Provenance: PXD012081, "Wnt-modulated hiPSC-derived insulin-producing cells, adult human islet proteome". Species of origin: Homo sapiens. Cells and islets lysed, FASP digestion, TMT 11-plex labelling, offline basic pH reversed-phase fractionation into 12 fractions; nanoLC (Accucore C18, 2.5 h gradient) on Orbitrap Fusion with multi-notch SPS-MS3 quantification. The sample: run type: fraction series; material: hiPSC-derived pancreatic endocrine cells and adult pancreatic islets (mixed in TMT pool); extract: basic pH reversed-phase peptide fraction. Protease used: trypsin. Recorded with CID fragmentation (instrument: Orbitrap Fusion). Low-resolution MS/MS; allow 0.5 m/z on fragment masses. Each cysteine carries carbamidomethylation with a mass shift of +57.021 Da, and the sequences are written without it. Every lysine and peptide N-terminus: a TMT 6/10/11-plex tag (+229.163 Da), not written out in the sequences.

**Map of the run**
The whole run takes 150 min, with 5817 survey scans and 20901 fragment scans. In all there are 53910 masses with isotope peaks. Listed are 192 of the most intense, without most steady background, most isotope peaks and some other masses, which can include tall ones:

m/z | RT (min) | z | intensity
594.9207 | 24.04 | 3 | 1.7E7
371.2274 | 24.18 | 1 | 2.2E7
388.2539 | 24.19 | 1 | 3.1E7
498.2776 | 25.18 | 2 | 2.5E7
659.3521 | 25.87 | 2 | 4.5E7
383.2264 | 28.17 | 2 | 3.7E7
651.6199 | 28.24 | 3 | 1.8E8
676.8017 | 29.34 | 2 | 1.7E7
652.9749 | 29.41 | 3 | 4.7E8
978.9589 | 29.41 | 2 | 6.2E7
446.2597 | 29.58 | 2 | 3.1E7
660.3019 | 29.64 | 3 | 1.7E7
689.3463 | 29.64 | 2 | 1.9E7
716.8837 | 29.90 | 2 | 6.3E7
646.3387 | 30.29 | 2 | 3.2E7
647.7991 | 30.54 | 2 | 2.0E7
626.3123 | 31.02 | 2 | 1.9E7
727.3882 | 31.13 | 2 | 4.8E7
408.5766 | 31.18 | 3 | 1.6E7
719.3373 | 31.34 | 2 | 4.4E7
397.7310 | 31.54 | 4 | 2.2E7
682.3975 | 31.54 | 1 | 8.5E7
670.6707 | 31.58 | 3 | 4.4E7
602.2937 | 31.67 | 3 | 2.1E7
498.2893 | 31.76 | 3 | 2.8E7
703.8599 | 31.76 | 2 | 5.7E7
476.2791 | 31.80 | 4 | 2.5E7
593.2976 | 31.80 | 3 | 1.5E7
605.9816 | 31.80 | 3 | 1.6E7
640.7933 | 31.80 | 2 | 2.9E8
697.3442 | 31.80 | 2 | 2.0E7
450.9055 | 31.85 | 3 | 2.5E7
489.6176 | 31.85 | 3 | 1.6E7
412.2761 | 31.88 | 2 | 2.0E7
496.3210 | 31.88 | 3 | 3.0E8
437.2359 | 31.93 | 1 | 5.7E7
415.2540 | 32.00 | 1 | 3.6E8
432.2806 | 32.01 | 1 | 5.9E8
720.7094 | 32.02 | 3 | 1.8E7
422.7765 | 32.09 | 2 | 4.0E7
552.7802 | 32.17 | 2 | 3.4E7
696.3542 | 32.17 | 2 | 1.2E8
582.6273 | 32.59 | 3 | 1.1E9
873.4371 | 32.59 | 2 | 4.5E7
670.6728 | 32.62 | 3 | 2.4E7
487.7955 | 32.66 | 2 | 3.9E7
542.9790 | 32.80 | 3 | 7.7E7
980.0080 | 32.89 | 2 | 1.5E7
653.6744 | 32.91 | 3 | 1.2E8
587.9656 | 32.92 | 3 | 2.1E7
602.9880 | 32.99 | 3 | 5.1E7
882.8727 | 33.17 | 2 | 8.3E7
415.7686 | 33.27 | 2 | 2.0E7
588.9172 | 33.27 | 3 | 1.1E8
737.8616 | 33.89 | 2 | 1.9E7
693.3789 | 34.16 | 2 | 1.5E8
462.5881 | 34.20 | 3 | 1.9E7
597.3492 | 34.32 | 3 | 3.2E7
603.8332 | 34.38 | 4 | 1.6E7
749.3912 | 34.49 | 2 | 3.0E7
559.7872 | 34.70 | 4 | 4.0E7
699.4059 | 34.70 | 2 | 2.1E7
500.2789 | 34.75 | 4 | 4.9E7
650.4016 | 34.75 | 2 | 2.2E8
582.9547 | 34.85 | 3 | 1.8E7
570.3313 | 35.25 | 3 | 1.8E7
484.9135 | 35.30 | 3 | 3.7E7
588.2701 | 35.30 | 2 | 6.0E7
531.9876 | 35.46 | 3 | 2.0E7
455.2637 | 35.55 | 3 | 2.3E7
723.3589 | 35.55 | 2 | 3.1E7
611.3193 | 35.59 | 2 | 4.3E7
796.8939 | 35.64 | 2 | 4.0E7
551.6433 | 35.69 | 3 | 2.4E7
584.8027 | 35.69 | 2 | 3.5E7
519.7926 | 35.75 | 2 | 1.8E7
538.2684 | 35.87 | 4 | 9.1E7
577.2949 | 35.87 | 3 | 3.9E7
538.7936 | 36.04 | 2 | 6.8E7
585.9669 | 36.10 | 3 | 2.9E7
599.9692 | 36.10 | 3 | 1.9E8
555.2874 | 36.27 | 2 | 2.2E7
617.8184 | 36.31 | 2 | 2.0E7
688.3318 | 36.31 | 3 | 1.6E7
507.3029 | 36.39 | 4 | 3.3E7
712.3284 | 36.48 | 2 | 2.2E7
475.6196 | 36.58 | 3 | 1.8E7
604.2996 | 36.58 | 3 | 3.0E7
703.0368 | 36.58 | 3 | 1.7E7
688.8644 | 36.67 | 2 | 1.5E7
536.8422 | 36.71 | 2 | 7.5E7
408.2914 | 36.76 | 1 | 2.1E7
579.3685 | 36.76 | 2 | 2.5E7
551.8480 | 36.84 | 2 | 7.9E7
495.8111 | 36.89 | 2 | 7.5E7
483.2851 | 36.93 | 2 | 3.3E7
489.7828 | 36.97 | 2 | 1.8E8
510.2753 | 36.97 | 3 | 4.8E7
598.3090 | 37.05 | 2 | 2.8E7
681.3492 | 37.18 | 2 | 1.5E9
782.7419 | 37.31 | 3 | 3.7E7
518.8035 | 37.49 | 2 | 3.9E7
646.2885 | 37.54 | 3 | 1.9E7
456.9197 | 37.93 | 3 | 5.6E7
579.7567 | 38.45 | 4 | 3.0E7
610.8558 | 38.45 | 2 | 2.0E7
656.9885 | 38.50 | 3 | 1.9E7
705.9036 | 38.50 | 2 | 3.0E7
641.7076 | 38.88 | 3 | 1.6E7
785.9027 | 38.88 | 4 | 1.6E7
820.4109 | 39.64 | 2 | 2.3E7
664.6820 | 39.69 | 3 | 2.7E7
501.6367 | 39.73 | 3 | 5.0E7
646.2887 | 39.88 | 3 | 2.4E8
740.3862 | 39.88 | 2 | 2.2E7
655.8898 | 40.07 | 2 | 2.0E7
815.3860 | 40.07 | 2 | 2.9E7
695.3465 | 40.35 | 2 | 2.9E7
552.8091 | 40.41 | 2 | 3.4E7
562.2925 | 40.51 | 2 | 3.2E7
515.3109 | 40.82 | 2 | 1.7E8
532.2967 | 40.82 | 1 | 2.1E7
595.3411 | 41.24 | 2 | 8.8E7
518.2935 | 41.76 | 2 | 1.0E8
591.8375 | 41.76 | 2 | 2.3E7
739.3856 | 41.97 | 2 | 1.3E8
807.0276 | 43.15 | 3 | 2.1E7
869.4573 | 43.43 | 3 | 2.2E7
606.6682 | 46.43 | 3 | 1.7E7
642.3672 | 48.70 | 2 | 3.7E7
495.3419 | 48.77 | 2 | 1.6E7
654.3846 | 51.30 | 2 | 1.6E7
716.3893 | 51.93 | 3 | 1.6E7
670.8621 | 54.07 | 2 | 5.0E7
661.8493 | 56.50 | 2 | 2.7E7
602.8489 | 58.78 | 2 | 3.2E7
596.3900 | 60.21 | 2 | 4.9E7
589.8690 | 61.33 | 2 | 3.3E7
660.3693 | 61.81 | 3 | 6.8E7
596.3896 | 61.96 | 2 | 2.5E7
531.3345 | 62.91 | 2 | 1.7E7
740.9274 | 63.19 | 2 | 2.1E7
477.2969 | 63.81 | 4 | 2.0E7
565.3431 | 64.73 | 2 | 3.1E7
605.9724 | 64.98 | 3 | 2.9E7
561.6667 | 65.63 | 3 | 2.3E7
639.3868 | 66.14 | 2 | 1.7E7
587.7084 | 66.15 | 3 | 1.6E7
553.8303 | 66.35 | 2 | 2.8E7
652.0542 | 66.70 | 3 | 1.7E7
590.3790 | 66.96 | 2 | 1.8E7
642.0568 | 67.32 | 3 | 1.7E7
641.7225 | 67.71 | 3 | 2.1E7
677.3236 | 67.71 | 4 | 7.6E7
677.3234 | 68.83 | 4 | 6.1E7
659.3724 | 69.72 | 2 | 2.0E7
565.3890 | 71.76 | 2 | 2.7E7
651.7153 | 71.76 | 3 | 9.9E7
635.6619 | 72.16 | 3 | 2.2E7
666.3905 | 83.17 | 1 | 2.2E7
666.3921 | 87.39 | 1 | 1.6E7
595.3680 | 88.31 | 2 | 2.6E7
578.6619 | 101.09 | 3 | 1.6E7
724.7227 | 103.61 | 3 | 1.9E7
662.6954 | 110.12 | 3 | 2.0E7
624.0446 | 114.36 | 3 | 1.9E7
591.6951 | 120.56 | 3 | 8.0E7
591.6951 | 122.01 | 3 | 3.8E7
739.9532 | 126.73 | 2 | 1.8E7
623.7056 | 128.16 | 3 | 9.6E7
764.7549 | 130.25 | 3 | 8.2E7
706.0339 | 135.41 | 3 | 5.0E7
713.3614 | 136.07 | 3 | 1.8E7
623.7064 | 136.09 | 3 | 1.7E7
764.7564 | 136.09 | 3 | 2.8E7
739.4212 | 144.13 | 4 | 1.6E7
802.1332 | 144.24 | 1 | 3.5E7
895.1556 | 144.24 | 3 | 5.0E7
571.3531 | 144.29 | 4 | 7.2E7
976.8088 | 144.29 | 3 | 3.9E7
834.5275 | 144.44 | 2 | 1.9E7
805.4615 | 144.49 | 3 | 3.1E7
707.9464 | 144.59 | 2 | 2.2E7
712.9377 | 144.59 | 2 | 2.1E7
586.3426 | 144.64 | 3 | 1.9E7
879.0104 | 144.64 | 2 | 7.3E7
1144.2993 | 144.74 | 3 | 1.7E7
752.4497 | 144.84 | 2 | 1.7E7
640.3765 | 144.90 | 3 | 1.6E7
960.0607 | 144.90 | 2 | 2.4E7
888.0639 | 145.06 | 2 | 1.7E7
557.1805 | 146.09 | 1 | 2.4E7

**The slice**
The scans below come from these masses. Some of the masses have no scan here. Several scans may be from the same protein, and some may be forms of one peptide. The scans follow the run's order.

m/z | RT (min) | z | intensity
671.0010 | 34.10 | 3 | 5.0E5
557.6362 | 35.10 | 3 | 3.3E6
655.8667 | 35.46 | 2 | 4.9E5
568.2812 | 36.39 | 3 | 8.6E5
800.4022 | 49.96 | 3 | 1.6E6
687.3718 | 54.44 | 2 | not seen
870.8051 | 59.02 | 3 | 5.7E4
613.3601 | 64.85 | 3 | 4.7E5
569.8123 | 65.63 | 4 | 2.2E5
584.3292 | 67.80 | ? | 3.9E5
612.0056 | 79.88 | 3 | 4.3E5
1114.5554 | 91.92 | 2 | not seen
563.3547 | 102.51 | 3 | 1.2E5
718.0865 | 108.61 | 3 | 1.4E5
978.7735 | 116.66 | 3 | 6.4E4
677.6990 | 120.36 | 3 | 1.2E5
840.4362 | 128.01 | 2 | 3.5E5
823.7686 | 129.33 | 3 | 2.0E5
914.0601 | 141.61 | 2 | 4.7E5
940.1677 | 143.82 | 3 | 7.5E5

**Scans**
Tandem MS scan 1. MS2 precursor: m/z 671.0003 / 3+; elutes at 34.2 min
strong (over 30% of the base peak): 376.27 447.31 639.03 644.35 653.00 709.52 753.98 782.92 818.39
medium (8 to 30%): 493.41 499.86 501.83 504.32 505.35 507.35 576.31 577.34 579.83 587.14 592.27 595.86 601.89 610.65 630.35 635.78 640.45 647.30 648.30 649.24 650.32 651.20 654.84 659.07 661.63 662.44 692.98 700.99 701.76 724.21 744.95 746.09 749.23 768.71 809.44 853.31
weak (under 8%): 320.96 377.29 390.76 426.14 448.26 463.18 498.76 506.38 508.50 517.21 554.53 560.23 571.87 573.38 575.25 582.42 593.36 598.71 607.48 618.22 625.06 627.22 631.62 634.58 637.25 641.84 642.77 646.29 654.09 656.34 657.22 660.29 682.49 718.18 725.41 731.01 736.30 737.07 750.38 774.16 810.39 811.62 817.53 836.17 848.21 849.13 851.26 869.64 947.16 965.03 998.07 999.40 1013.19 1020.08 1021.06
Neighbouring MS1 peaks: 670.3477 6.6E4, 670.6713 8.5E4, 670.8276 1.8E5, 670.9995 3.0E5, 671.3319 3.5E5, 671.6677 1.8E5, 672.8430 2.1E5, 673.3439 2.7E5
Proposed peptide: HMAAASAECQ(deam)NYAK
Est. probability: 55%
Runners-up: HMAAASAECQN(deam)YAK (confidence 45%)
Positional isomers that this scan does not fully resolve.
Protein: Ribosome-binding protein 1 (RRBP1, Q9P2E9)
Identified fragments for the leading candidate:
y1	376.27
y2	447.31
y5	853.31
y6(2+)	507.35
b4	640.45
b8(2+)	499.86
b9(2+)	579.83
b10(2+)	644.35
b12(2+)	782.92
b13(2+)	818.39
y3-H2O	592.27
b13-H2O(2+)	809.44
y1 M+1	377.29
y2 M+1	448.26

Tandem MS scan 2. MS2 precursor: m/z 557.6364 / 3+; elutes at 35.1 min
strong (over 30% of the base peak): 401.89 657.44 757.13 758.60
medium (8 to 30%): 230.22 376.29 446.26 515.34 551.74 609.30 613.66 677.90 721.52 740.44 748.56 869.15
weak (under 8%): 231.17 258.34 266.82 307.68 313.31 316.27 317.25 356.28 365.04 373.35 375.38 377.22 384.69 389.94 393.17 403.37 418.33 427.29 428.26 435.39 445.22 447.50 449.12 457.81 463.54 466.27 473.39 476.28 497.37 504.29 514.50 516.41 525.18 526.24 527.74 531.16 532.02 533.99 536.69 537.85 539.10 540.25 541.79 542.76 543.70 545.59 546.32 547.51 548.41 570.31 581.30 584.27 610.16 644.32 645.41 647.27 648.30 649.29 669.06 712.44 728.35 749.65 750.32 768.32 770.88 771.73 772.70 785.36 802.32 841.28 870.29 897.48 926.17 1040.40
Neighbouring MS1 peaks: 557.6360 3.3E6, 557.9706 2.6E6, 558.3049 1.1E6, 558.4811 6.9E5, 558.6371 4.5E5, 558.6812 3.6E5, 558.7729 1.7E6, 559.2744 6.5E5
Proposed peptide: SEYMEGNVRK
Est. probability: 99%
Runners-up: none close
Protein: Aminopeptidase N (ANPEP, P15144)
Identified fragments:
y1	376.29
y3(2+)	316.27
y5(2+)	401.89
y7(2+)	532.02
y8(2+)	613.66
y9(2+)	677.90
b2	446.26
b3	609.30
b4	740.44
b7	1040.40
b9(2+)	648.30
y2-NH3	515.34
a2	418.33
precursor-H2O(3+)	551.74
y1 M+1	377.22
y2-NH3 M+1	516.41
b3 M+1	610.16

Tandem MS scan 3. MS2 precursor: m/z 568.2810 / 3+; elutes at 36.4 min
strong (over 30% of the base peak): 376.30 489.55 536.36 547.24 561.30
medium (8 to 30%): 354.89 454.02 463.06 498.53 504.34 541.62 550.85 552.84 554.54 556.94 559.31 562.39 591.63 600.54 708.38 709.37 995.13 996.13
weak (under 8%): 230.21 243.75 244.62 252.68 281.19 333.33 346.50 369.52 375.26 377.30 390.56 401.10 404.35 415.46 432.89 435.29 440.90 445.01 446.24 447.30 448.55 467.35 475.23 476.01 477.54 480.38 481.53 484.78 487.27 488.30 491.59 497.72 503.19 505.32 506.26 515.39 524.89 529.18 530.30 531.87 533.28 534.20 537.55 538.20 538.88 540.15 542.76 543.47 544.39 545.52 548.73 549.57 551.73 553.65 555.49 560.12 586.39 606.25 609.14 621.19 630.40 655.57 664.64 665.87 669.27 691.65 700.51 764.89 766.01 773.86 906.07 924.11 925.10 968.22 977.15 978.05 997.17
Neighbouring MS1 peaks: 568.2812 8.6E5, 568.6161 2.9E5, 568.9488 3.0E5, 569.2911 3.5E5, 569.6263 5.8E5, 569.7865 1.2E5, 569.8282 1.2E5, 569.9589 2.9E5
Proposed peptide: CSECGTAFGQK
Est. probability: 99%
Runners-up: none close
Protein: Zinc finger protein OZF (ZNF146, Q15072)
Identified fragments:
y1	376.30
y2	504.34
y3	561.30
y4	708.38
y4(2+)	354.89
b3	606.25
b6(2+)	463.06
b7(2+)	498.53
b9(2+)	600.54
b7-H2O(2+)	489.55
y1 M+1	377.30
y2 M+1	505.32
y4 M+1	709.37

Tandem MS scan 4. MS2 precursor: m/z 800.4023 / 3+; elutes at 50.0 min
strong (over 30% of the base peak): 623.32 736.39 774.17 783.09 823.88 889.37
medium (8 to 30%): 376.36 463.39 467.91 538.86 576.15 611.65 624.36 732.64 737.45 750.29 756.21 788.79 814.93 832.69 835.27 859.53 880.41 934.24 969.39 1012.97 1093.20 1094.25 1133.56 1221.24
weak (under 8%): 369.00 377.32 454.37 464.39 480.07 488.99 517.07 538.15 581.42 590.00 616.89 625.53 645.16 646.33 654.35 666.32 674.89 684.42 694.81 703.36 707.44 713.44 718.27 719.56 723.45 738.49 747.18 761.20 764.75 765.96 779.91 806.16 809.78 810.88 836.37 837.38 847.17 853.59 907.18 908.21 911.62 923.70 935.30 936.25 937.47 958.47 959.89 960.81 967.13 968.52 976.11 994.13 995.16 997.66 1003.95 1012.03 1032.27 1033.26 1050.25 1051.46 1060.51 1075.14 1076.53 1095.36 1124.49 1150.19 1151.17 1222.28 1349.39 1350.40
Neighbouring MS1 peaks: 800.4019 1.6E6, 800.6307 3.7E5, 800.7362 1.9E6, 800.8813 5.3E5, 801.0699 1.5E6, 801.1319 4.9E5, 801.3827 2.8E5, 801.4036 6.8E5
Proposed peptide: QCQCTSVGAQNTVICSK
Est. probability: 99%
Runners-up: none close
Protein: Epithelial cell adhesion molecule (EPCAM, P16422)
Identified fragments:
y1	376.36
y2	463.39
y3	623.32
y4	736.39
y5	835.27
b8(2+)	576.15
b9(2+)	611.65
b11(2+)	732.64
b12(2+)	783.09
b13(2+)	832.69
b15(2+)	969.39
b12-H2O(2+)	774.17
b14(2+) or b5-H2O	889.37
y1 M+1	377.32
y2 M+1	464.39
y3 M+1	624.36
y4 M+1	737.45
y5 M+1	836.37

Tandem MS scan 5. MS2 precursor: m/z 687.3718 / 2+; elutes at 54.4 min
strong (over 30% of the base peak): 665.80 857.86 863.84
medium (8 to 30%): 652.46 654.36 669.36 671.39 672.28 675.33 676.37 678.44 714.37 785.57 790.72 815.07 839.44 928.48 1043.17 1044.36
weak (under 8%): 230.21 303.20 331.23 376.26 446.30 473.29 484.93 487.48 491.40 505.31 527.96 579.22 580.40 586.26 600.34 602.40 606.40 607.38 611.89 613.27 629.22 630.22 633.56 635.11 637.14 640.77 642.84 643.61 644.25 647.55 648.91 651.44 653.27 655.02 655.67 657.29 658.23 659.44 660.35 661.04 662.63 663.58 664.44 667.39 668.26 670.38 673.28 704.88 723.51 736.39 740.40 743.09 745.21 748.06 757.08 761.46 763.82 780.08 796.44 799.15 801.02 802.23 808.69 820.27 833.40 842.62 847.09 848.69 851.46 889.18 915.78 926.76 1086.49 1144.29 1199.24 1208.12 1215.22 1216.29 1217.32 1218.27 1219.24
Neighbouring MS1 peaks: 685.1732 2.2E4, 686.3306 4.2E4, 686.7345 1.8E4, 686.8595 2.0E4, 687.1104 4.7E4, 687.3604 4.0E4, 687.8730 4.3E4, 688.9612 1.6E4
Proposed peptide: TPGQWETGLR
Est. probability: 90%
Runners-up: none close
Protein: Disintegrin and metalloproteinase domain-containing protein 12 (ADAM12, O43184)
Identified fragments:
y4	446.30
y6	761.46
b1	331.23
b4	613.27
b6	928.48
b8	1086.49
a1	303.20
precursor-H2O(2+)	678.44

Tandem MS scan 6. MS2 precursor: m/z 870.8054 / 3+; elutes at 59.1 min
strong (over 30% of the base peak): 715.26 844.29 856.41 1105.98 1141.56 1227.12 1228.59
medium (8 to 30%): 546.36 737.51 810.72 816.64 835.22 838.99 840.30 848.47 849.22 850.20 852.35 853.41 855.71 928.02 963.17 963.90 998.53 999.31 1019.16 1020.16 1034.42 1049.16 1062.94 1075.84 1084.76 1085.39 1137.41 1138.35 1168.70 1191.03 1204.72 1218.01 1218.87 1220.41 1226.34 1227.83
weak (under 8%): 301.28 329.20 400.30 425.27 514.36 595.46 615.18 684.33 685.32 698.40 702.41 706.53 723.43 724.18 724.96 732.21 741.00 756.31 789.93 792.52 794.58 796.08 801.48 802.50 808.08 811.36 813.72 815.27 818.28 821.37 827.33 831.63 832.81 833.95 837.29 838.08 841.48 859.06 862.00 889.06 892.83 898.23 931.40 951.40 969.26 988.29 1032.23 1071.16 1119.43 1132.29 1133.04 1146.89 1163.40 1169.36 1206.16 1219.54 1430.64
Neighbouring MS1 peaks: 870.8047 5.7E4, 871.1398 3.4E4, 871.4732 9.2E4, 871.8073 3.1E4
Proposed peptide: VANTSTQTMGPRPAAAAAAATPAVR
Est. probability: 99%
Runners-up: none close
Protein: Polyadenylate-binding protein 1 (PABPC1, P11940)
Identified fragments:
y8	756.31
y9	827.33
y17(2+)	789.93
y18(2+)	840.30
y21(2+)	998.53
y22(2+)	1049.16
y23(2+)	1105.98
y24(2+)	1141.56
b1	329.20
b2	400.30
b3	514.36
b5	702.41
b7	931.40
b12(2+)	737.51
b17(2+)	928.02
b18(2+)	963.90
b20(2+)	1034.42
b21(2+)	1085.39
b23(2+)	1169.36
y4-NH3	425.27
a1	301.28

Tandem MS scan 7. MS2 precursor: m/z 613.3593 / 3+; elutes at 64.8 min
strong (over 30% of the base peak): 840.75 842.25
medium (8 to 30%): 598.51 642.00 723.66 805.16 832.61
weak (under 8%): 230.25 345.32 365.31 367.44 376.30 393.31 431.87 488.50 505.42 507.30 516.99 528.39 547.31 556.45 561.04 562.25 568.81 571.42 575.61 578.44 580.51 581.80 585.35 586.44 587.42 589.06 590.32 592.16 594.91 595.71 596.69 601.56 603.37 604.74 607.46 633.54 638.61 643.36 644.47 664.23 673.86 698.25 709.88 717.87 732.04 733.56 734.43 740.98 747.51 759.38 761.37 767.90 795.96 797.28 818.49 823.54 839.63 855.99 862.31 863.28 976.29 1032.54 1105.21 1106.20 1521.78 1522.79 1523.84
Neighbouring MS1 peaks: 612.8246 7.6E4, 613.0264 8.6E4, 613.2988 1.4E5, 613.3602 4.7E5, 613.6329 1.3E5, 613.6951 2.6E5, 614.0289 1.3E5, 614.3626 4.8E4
Proposed peptide: YYSYGLEKK
Est. probability: 99%
Runners-up: none close
Protein: La-related protein 1 (LARP1, Q6PKG0)
Identified fragments:
y1	376.30
y2(2+)	367.44
y3(2+)	431.87
y4(2+)	488.50
y5(2+)	516.99
y6(2+)	598.51
y7(2+)	642.00
y8(2+)	723.66
b1	393.31
b2	556.45
b3	643.36
b5	863.28
b8(2+)	732.04
a1	365.31
b3 M+1	644.47

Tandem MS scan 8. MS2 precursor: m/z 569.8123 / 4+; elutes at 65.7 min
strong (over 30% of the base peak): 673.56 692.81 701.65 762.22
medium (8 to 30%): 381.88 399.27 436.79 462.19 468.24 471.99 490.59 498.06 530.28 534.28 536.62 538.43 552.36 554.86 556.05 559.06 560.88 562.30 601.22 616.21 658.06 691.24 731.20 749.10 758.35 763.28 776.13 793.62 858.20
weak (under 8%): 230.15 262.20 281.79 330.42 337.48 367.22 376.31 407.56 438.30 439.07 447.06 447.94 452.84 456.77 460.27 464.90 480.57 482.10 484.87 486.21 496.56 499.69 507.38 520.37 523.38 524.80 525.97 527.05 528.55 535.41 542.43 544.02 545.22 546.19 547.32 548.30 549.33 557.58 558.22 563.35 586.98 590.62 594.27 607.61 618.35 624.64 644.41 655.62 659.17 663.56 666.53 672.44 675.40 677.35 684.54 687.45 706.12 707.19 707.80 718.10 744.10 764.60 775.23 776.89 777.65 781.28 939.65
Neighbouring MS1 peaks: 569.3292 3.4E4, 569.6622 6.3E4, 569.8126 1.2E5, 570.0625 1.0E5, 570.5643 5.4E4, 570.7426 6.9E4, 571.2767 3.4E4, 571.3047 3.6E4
Proposed peptide: KILEEENSLAEYHSR
Est. probability: 99%
Runners-up: none close
Protein: Activating signal cointegrator 1 (TRIP4, Q15650)
Identified fragments:
y2	262.20
y3	399.27
y4	562.30
y5	691.24
y6	762.22
y6(2+)	381.88
b4(2+)	471.99
b5(2+)	536.62
b7(2+)	658.06
b9(2+)	758.35
b10(2+)	793.62
b11(2+)	858.20
b9-H2O(2+)	749.10
b8-H2O(2+) or b8-NH3(2+)	692.81
b8(2+) or b14(3+)	701.65
y4 M+1	563.35
y6 M+1	763.28

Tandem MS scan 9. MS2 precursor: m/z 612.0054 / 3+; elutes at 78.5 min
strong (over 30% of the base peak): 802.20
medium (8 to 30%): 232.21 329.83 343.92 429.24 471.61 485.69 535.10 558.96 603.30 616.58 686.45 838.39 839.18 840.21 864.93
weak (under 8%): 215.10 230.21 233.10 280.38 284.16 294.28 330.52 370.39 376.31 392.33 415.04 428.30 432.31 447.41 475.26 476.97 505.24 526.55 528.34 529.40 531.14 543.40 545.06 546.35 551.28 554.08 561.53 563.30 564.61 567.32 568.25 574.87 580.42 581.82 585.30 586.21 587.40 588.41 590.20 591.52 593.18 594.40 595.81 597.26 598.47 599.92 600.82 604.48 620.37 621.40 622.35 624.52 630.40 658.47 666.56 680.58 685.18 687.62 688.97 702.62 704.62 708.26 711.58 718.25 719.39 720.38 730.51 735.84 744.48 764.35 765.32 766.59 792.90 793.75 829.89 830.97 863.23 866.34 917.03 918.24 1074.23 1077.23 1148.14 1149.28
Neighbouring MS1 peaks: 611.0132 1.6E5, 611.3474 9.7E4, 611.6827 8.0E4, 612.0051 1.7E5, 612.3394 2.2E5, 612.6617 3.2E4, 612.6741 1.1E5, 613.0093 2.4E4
Proposed peptide: KVPWFDQQN(deam)GR
Est. probability: 99%
Runners-up: none close
Protein: Histone H1.10 (H1-10, Q92522)
Identified fragments:
y2	232.21
y5	603.30
y6	718.25
y9(2+)	574.87
b1	587.40
b2	686.45
b2(2+)	343.92
b4(2+)	485.69
b5(2+)	558.96
b6(2+)	616.58
b7(2+)	680.58
b8(2+)	744.48
b9(2+)	802.20
b3-NH3	766.59
a2	658.47
b1 M+1	588.41
y5 M+1	604.48
b2 M+1	687.62
y6 M+1	719.39

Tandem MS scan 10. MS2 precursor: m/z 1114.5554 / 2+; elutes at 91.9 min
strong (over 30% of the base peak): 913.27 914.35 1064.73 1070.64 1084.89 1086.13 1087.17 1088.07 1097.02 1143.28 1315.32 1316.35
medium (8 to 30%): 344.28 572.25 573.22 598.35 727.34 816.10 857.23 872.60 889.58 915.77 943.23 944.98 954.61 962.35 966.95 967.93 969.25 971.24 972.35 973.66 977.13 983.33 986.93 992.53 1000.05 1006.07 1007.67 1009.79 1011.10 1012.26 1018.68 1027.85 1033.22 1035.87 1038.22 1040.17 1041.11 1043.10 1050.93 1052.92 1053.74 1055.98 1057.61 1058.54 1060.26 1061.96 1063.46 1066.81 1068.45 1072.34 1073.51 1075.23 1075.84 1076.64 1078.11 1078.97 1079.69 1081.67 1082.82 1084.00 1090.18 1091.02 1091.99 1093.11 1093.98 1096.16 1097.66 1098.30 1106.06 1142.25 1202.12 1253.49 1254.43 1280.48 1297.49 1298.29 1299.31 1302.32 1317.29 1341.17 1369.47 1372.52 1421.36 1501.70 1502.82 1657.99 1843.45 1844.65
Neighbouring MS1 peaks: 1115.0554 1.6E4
Proposed peptide: RGEIIDNDTEEEFYLR
Est. probability: 99%
Runners-up: none close
Protein: Beta-catenin-like protein 1 (CTNNBL1, Q8WYA6)
Identified fragments:
y4	598.35
y5	727.34
y8	1086.13
y10	1315.32
b3	572.25
b6	913.27
b8	1142.25
b10	1372.52
b11	1501.70
y10-NH3	1298.29
y10-NH3 M+1	1299.31
b11 M+1	1502.82

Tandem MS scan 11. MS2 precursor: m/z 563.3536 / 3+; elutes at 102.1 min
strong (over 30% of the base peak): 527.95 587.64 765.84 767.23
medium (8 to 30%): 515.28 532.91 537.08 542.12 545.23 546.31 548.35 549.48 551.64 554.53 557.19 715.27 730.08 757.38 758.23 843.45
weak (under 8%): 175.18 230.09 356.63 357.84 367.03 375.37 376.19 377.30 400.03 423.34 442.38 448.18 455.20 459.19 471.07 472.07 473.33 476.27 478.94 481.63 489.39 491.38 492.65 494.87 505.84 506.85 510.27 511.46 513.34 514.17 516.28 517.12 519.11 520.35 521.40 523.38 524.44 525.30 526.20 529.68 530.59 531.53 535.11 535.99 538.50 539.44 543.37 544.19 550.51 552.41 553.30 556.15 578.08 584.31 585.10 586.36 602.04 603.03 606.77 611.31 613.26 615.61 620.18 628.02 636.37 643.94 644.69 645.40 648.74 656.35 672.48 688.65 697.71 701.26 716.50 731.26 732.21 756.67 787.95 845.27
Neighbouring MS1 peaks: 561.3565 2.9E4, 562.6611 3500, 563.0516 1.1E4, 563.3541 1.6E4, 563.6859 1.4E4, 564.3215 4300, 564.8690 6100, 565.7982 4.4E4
Proposed peptide: GLDSQLISLKR
Est. probability: 99%
Runners-up: none close
Protein: REST corepressor 2 (RCOR2, Q8IZ40)
Identified fragments:
y1	175.18
y8(2+)	587.64
b3	515.28
b6	843.45
b10(2+)	757.38
b3 M+1	516.28

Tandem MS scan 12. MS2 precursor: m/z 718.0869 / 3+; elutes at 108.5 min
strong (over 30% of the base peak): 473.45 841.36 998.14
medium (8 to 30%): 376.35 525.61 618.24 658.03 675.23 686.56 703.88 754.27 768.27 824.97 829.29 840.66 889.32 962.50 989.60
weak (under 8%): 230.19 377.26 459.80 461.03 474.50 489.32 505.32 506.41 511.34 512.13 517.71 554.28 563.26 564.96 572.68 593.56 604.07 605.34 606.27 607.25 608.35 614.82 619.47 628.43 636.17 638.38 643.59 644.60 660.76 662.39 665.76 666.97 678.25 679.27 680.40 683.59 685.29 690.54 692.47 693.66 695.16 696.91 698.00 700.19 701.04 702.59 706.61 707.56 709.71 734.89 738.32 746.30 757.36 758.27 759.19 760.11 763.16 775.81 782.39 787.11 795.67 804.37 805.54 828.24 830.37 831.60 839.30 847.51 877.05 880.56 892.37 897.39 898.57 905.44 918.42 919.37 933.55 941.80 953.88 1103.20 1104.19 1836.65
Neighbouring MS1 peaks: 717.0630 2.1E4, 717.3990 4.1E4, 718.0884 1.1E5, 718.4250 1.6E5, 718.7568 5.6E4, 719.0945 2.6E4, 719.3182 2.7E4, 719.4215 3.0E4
Proposed peptide: GLYKEGQNWLEK
Est. probability: 99%
Runners-up: none close
Protein: Signal peptidase complex catalytic subunit SEC11C (SEC11C, Q9BY50)
Identified fragments:
y1	376.35
y2	505.32
y4	804.37
y5	918.42
y5(2+)	459.80
y9(2+)	795.67
y10(2+)	877.05
y11(2+)	933.55
b3	563.26
b5(2+)	525.61
b8(2+)	675.23
b9(2+)	768.27
b11(2+)	889.32
y3 or b7(2+)	618.24
y1 M+1	377.26
y2 M+1	506.41
y4 M+1	805.54
y5 M+1	919.37

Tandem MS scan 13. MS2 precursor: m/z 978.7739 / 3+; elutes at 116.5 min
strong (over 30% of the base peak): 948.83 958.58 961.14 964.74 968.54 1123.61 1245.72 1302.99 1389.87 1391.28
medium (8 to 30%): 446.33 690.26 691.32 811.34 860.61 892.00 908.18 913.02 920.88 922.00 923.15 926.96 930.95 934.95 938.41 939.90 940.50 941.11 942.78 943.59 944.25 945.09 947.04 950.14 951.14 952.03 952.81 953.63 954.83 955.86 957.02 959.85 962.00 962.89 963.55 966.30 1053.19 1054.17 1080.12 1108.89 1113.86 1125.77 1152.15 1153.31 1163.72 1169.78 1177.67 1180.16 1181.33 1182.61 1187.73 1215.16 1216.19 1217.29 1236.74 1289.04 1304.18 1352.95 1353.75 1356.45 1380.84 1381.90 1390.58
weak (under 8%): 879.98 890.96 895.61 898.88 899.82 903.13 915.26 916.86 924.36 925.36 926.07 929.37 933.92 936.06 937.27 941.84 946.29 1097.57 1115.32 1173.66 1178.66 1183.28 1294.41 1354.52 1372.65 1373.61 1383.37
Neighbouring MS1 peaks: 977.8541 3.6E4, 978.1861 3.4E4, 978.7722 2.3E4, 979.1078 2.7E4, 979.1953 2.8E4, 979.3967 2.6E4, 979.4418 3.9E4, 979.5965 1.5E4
Proposed peptide: TDEDSYIVFTYRPCGCCSYVGR
Est. probability: 60%
Runners-up: SDEESYIVFTYRPCGCCSYVGR (confidence 25%)
More than one sequence is compatible with the scan.
Protein: Bone morphogenetic protein 1 (BMP1, P13497), if the peptide is right
Identified fragments for the leading candidate:
y8	958.58
y14(2+)	892.00
b2	446.33
b4	690.26
b6	940.50
b12(2+)	860.61
b16(2+)	1097.57
b17(2+)	1177.67
b21(2+)	1380.84
y21(2+) or b19(2+)	1302.99

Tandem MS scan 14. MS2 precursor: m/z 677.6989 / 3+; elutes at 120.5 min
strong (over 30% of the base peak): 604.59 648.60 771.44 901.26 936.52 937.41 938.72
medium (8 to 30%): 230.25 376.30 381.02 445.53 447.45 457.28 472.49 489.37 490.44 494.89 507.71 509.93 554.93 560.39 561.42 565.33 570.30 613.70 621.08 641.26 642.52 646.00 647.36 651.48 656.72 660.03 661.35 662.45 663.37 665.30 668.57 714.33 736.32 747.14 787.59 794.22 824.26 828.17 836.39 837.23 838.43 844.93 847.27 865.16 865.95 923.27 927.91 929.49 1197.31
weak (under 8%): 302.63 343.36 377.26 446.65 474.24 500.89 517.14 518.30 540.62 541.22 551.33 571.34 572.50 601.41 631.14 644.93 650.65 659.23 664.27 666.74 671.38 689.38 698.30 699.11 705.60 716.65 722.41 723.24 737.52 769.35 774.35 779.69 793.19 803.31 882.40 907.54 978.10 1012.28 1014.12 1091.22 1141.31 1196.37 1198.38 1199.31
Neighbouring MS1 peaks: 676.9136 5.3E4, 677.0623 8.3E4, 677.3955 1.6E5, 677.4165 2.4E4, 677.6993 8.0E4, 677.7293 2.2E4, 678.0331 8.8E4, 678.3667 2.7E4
Proposed peptide: LMFDRSEVYGPMK
Est. probability: 99%
Runners-up: none close
Protein: Aminopeptidase N (ANPEP, P15144)
Identified fragments:
y1	376.30
y4	661.35
y8(2+)	570.30
y9(2+)	648.60
y11(2+)	779.69
y12(2+)	844.93
b1	343.36
b2	474.24
b4	736.32
b7(2+)	554.93
b10(2+)	714.33
y2-H2O	489.37
b8(2+) or y3	604.59
y1 M+1	377.26
y4 M+1	662.45
b4 M+1	737.52

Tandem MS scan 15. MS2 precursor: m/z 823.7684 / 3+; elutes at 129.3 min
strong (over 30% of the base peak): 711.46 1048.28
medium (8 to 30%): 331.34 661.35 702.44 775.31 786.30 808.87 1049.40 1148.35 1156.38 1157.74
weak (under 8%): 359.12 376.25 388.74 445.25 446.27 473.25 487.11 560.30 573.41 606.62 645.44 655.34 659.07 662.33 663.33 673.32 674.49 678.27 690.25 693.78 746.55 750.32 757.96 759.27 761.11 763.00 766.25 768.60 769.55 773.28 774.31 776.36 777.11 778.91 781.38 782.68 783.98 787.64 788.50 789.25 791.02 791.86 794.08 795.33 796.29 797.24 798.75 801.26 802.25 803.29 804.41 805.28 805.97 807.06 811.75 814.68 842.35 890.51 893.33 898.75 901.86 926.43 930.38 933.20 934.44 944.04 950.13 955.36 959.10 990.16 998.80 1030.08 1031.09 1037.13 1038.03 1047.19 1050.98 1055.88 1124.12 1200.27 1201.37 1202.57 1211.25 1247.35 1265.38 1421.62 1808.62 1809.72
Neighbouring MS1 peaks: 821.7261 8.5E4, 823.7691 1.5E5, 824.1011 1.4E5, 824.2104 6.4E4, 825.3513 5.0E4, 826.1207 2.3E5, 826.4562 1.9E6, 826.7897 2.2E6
Proposed peptide: ENSLLFDPLSSSSSN(deam)KER
Est. probability: 98%
Runners-up: none close
Protein: Aminopeptidase N (ANPEP, P15144)
Identified fragments:
y3	661.35
y3(2+)	331.34
y11	1421.62
y11(2+)	711.46
y14(2+)	898.75
y15(2+)	955.36
y16(2+)	998.80
y17(2+)	1055.88
b2	473.25
b3	560.30
b5	786.30
b7	1048.28
b15	1808.62
b17(2+)	1148.35
y4-NH3	759.27
y11-H2O(2+)	702.44
y3 M+1	662.33
b7 M+1	1049.40
b15 M+1	1809.72

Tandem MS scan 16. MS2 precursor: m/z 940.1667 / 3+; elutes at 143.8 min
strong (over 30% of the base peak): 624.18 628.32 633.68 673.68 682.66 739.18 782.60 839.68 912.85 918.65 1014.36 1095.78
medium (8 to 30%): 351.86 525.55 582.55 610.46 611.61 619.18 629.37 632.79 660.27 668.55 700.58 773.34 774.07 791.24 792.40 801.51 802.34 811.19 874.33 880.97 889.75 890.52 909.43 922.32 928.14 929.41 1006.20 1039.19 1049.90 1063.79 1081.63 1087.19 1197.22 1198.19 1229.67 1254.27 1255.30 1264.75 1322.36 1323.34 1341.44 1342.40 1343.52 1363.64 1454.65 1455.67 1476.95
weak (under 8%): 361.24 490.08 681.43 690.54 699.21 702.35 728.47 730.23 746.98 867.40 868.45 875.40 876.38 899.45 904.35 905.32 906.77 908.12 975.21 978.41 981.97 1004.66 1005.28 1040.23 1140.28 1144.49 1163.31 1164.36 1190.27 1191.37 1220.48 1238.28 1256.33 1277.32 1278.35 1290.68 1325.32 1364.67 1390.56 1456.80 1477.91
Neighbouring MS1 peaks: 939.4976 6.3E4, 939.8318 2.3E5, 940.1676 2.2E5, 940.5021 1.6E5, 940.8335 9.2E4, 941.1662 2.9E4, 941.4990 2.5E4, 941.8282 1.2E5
Proposed peptide: none found

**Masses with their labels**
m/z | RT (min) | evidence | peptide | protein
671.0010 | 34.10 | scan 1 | HMAAASAECQ(deam)NYAK (site uncertain) | RRBP1
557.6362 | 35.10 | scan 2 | SEYMEGNVRK | ANPEP
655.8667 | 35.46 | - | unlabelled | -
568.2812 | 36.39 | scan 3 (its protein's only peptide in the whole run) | CSECGTAFGQK | ZNF146 (rests on one peptide)
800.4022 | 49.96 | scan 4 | QCQCTSVGAQNTVICSK | EPCAM
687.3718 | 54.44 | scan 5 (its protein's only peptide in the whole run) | TPGQWETGLR | ADAM12 (rests on one peptide)
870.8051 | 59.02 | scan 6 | VANTSTQTMGPRPAAAAAAATPAVR | PABPC1
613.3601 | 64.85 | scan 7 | YYSYGLEKK | LARP1
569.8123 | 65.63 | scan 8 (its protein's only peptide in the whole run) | KILEEENSLAEYHSR | TRIP4 (rests on one peptide)
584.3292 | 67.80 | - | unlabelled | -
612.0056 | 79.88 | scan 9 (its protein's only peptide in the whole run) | KVPWFDQQN(deam)GR | H1-10 (rests on one peptide)
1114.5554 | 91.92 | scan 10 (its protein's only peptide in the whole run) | RGEIIDNDTEEEFYLR | CTNNBL1 (rests on one peptide)
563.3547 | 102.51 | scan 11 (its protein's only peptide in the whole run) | GLDSQLISLKR | RCOR2 (rests on one peptide)
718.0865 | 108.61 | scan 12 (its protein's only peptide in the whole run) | GLYKEGQNWLEK | SEC11C (rests on one peptide)
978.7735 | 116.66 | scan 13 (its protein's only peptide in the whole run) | TDEDSYIVFTYRPCGCCSYVGR (uncertain) | BMP1, if the peptide is right (rests on one peptide)
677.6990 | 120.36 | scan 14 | LMFDRSEVYGPMK | ANPEP
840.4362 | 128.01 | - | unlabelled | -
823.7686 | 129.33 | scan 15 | ENSLLFDPLSSSSSN(deam)KER | ANPEP
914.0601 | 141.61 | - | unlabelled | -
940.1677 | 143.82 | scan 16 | unlabelled | -

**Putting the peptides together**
- Scans 2, 14 and 15: 3 peptides of Aminopeptidase N (ANPEP, P15144). These scans cover residues 196-205, 364-381 and 707-719 of its 967 residues.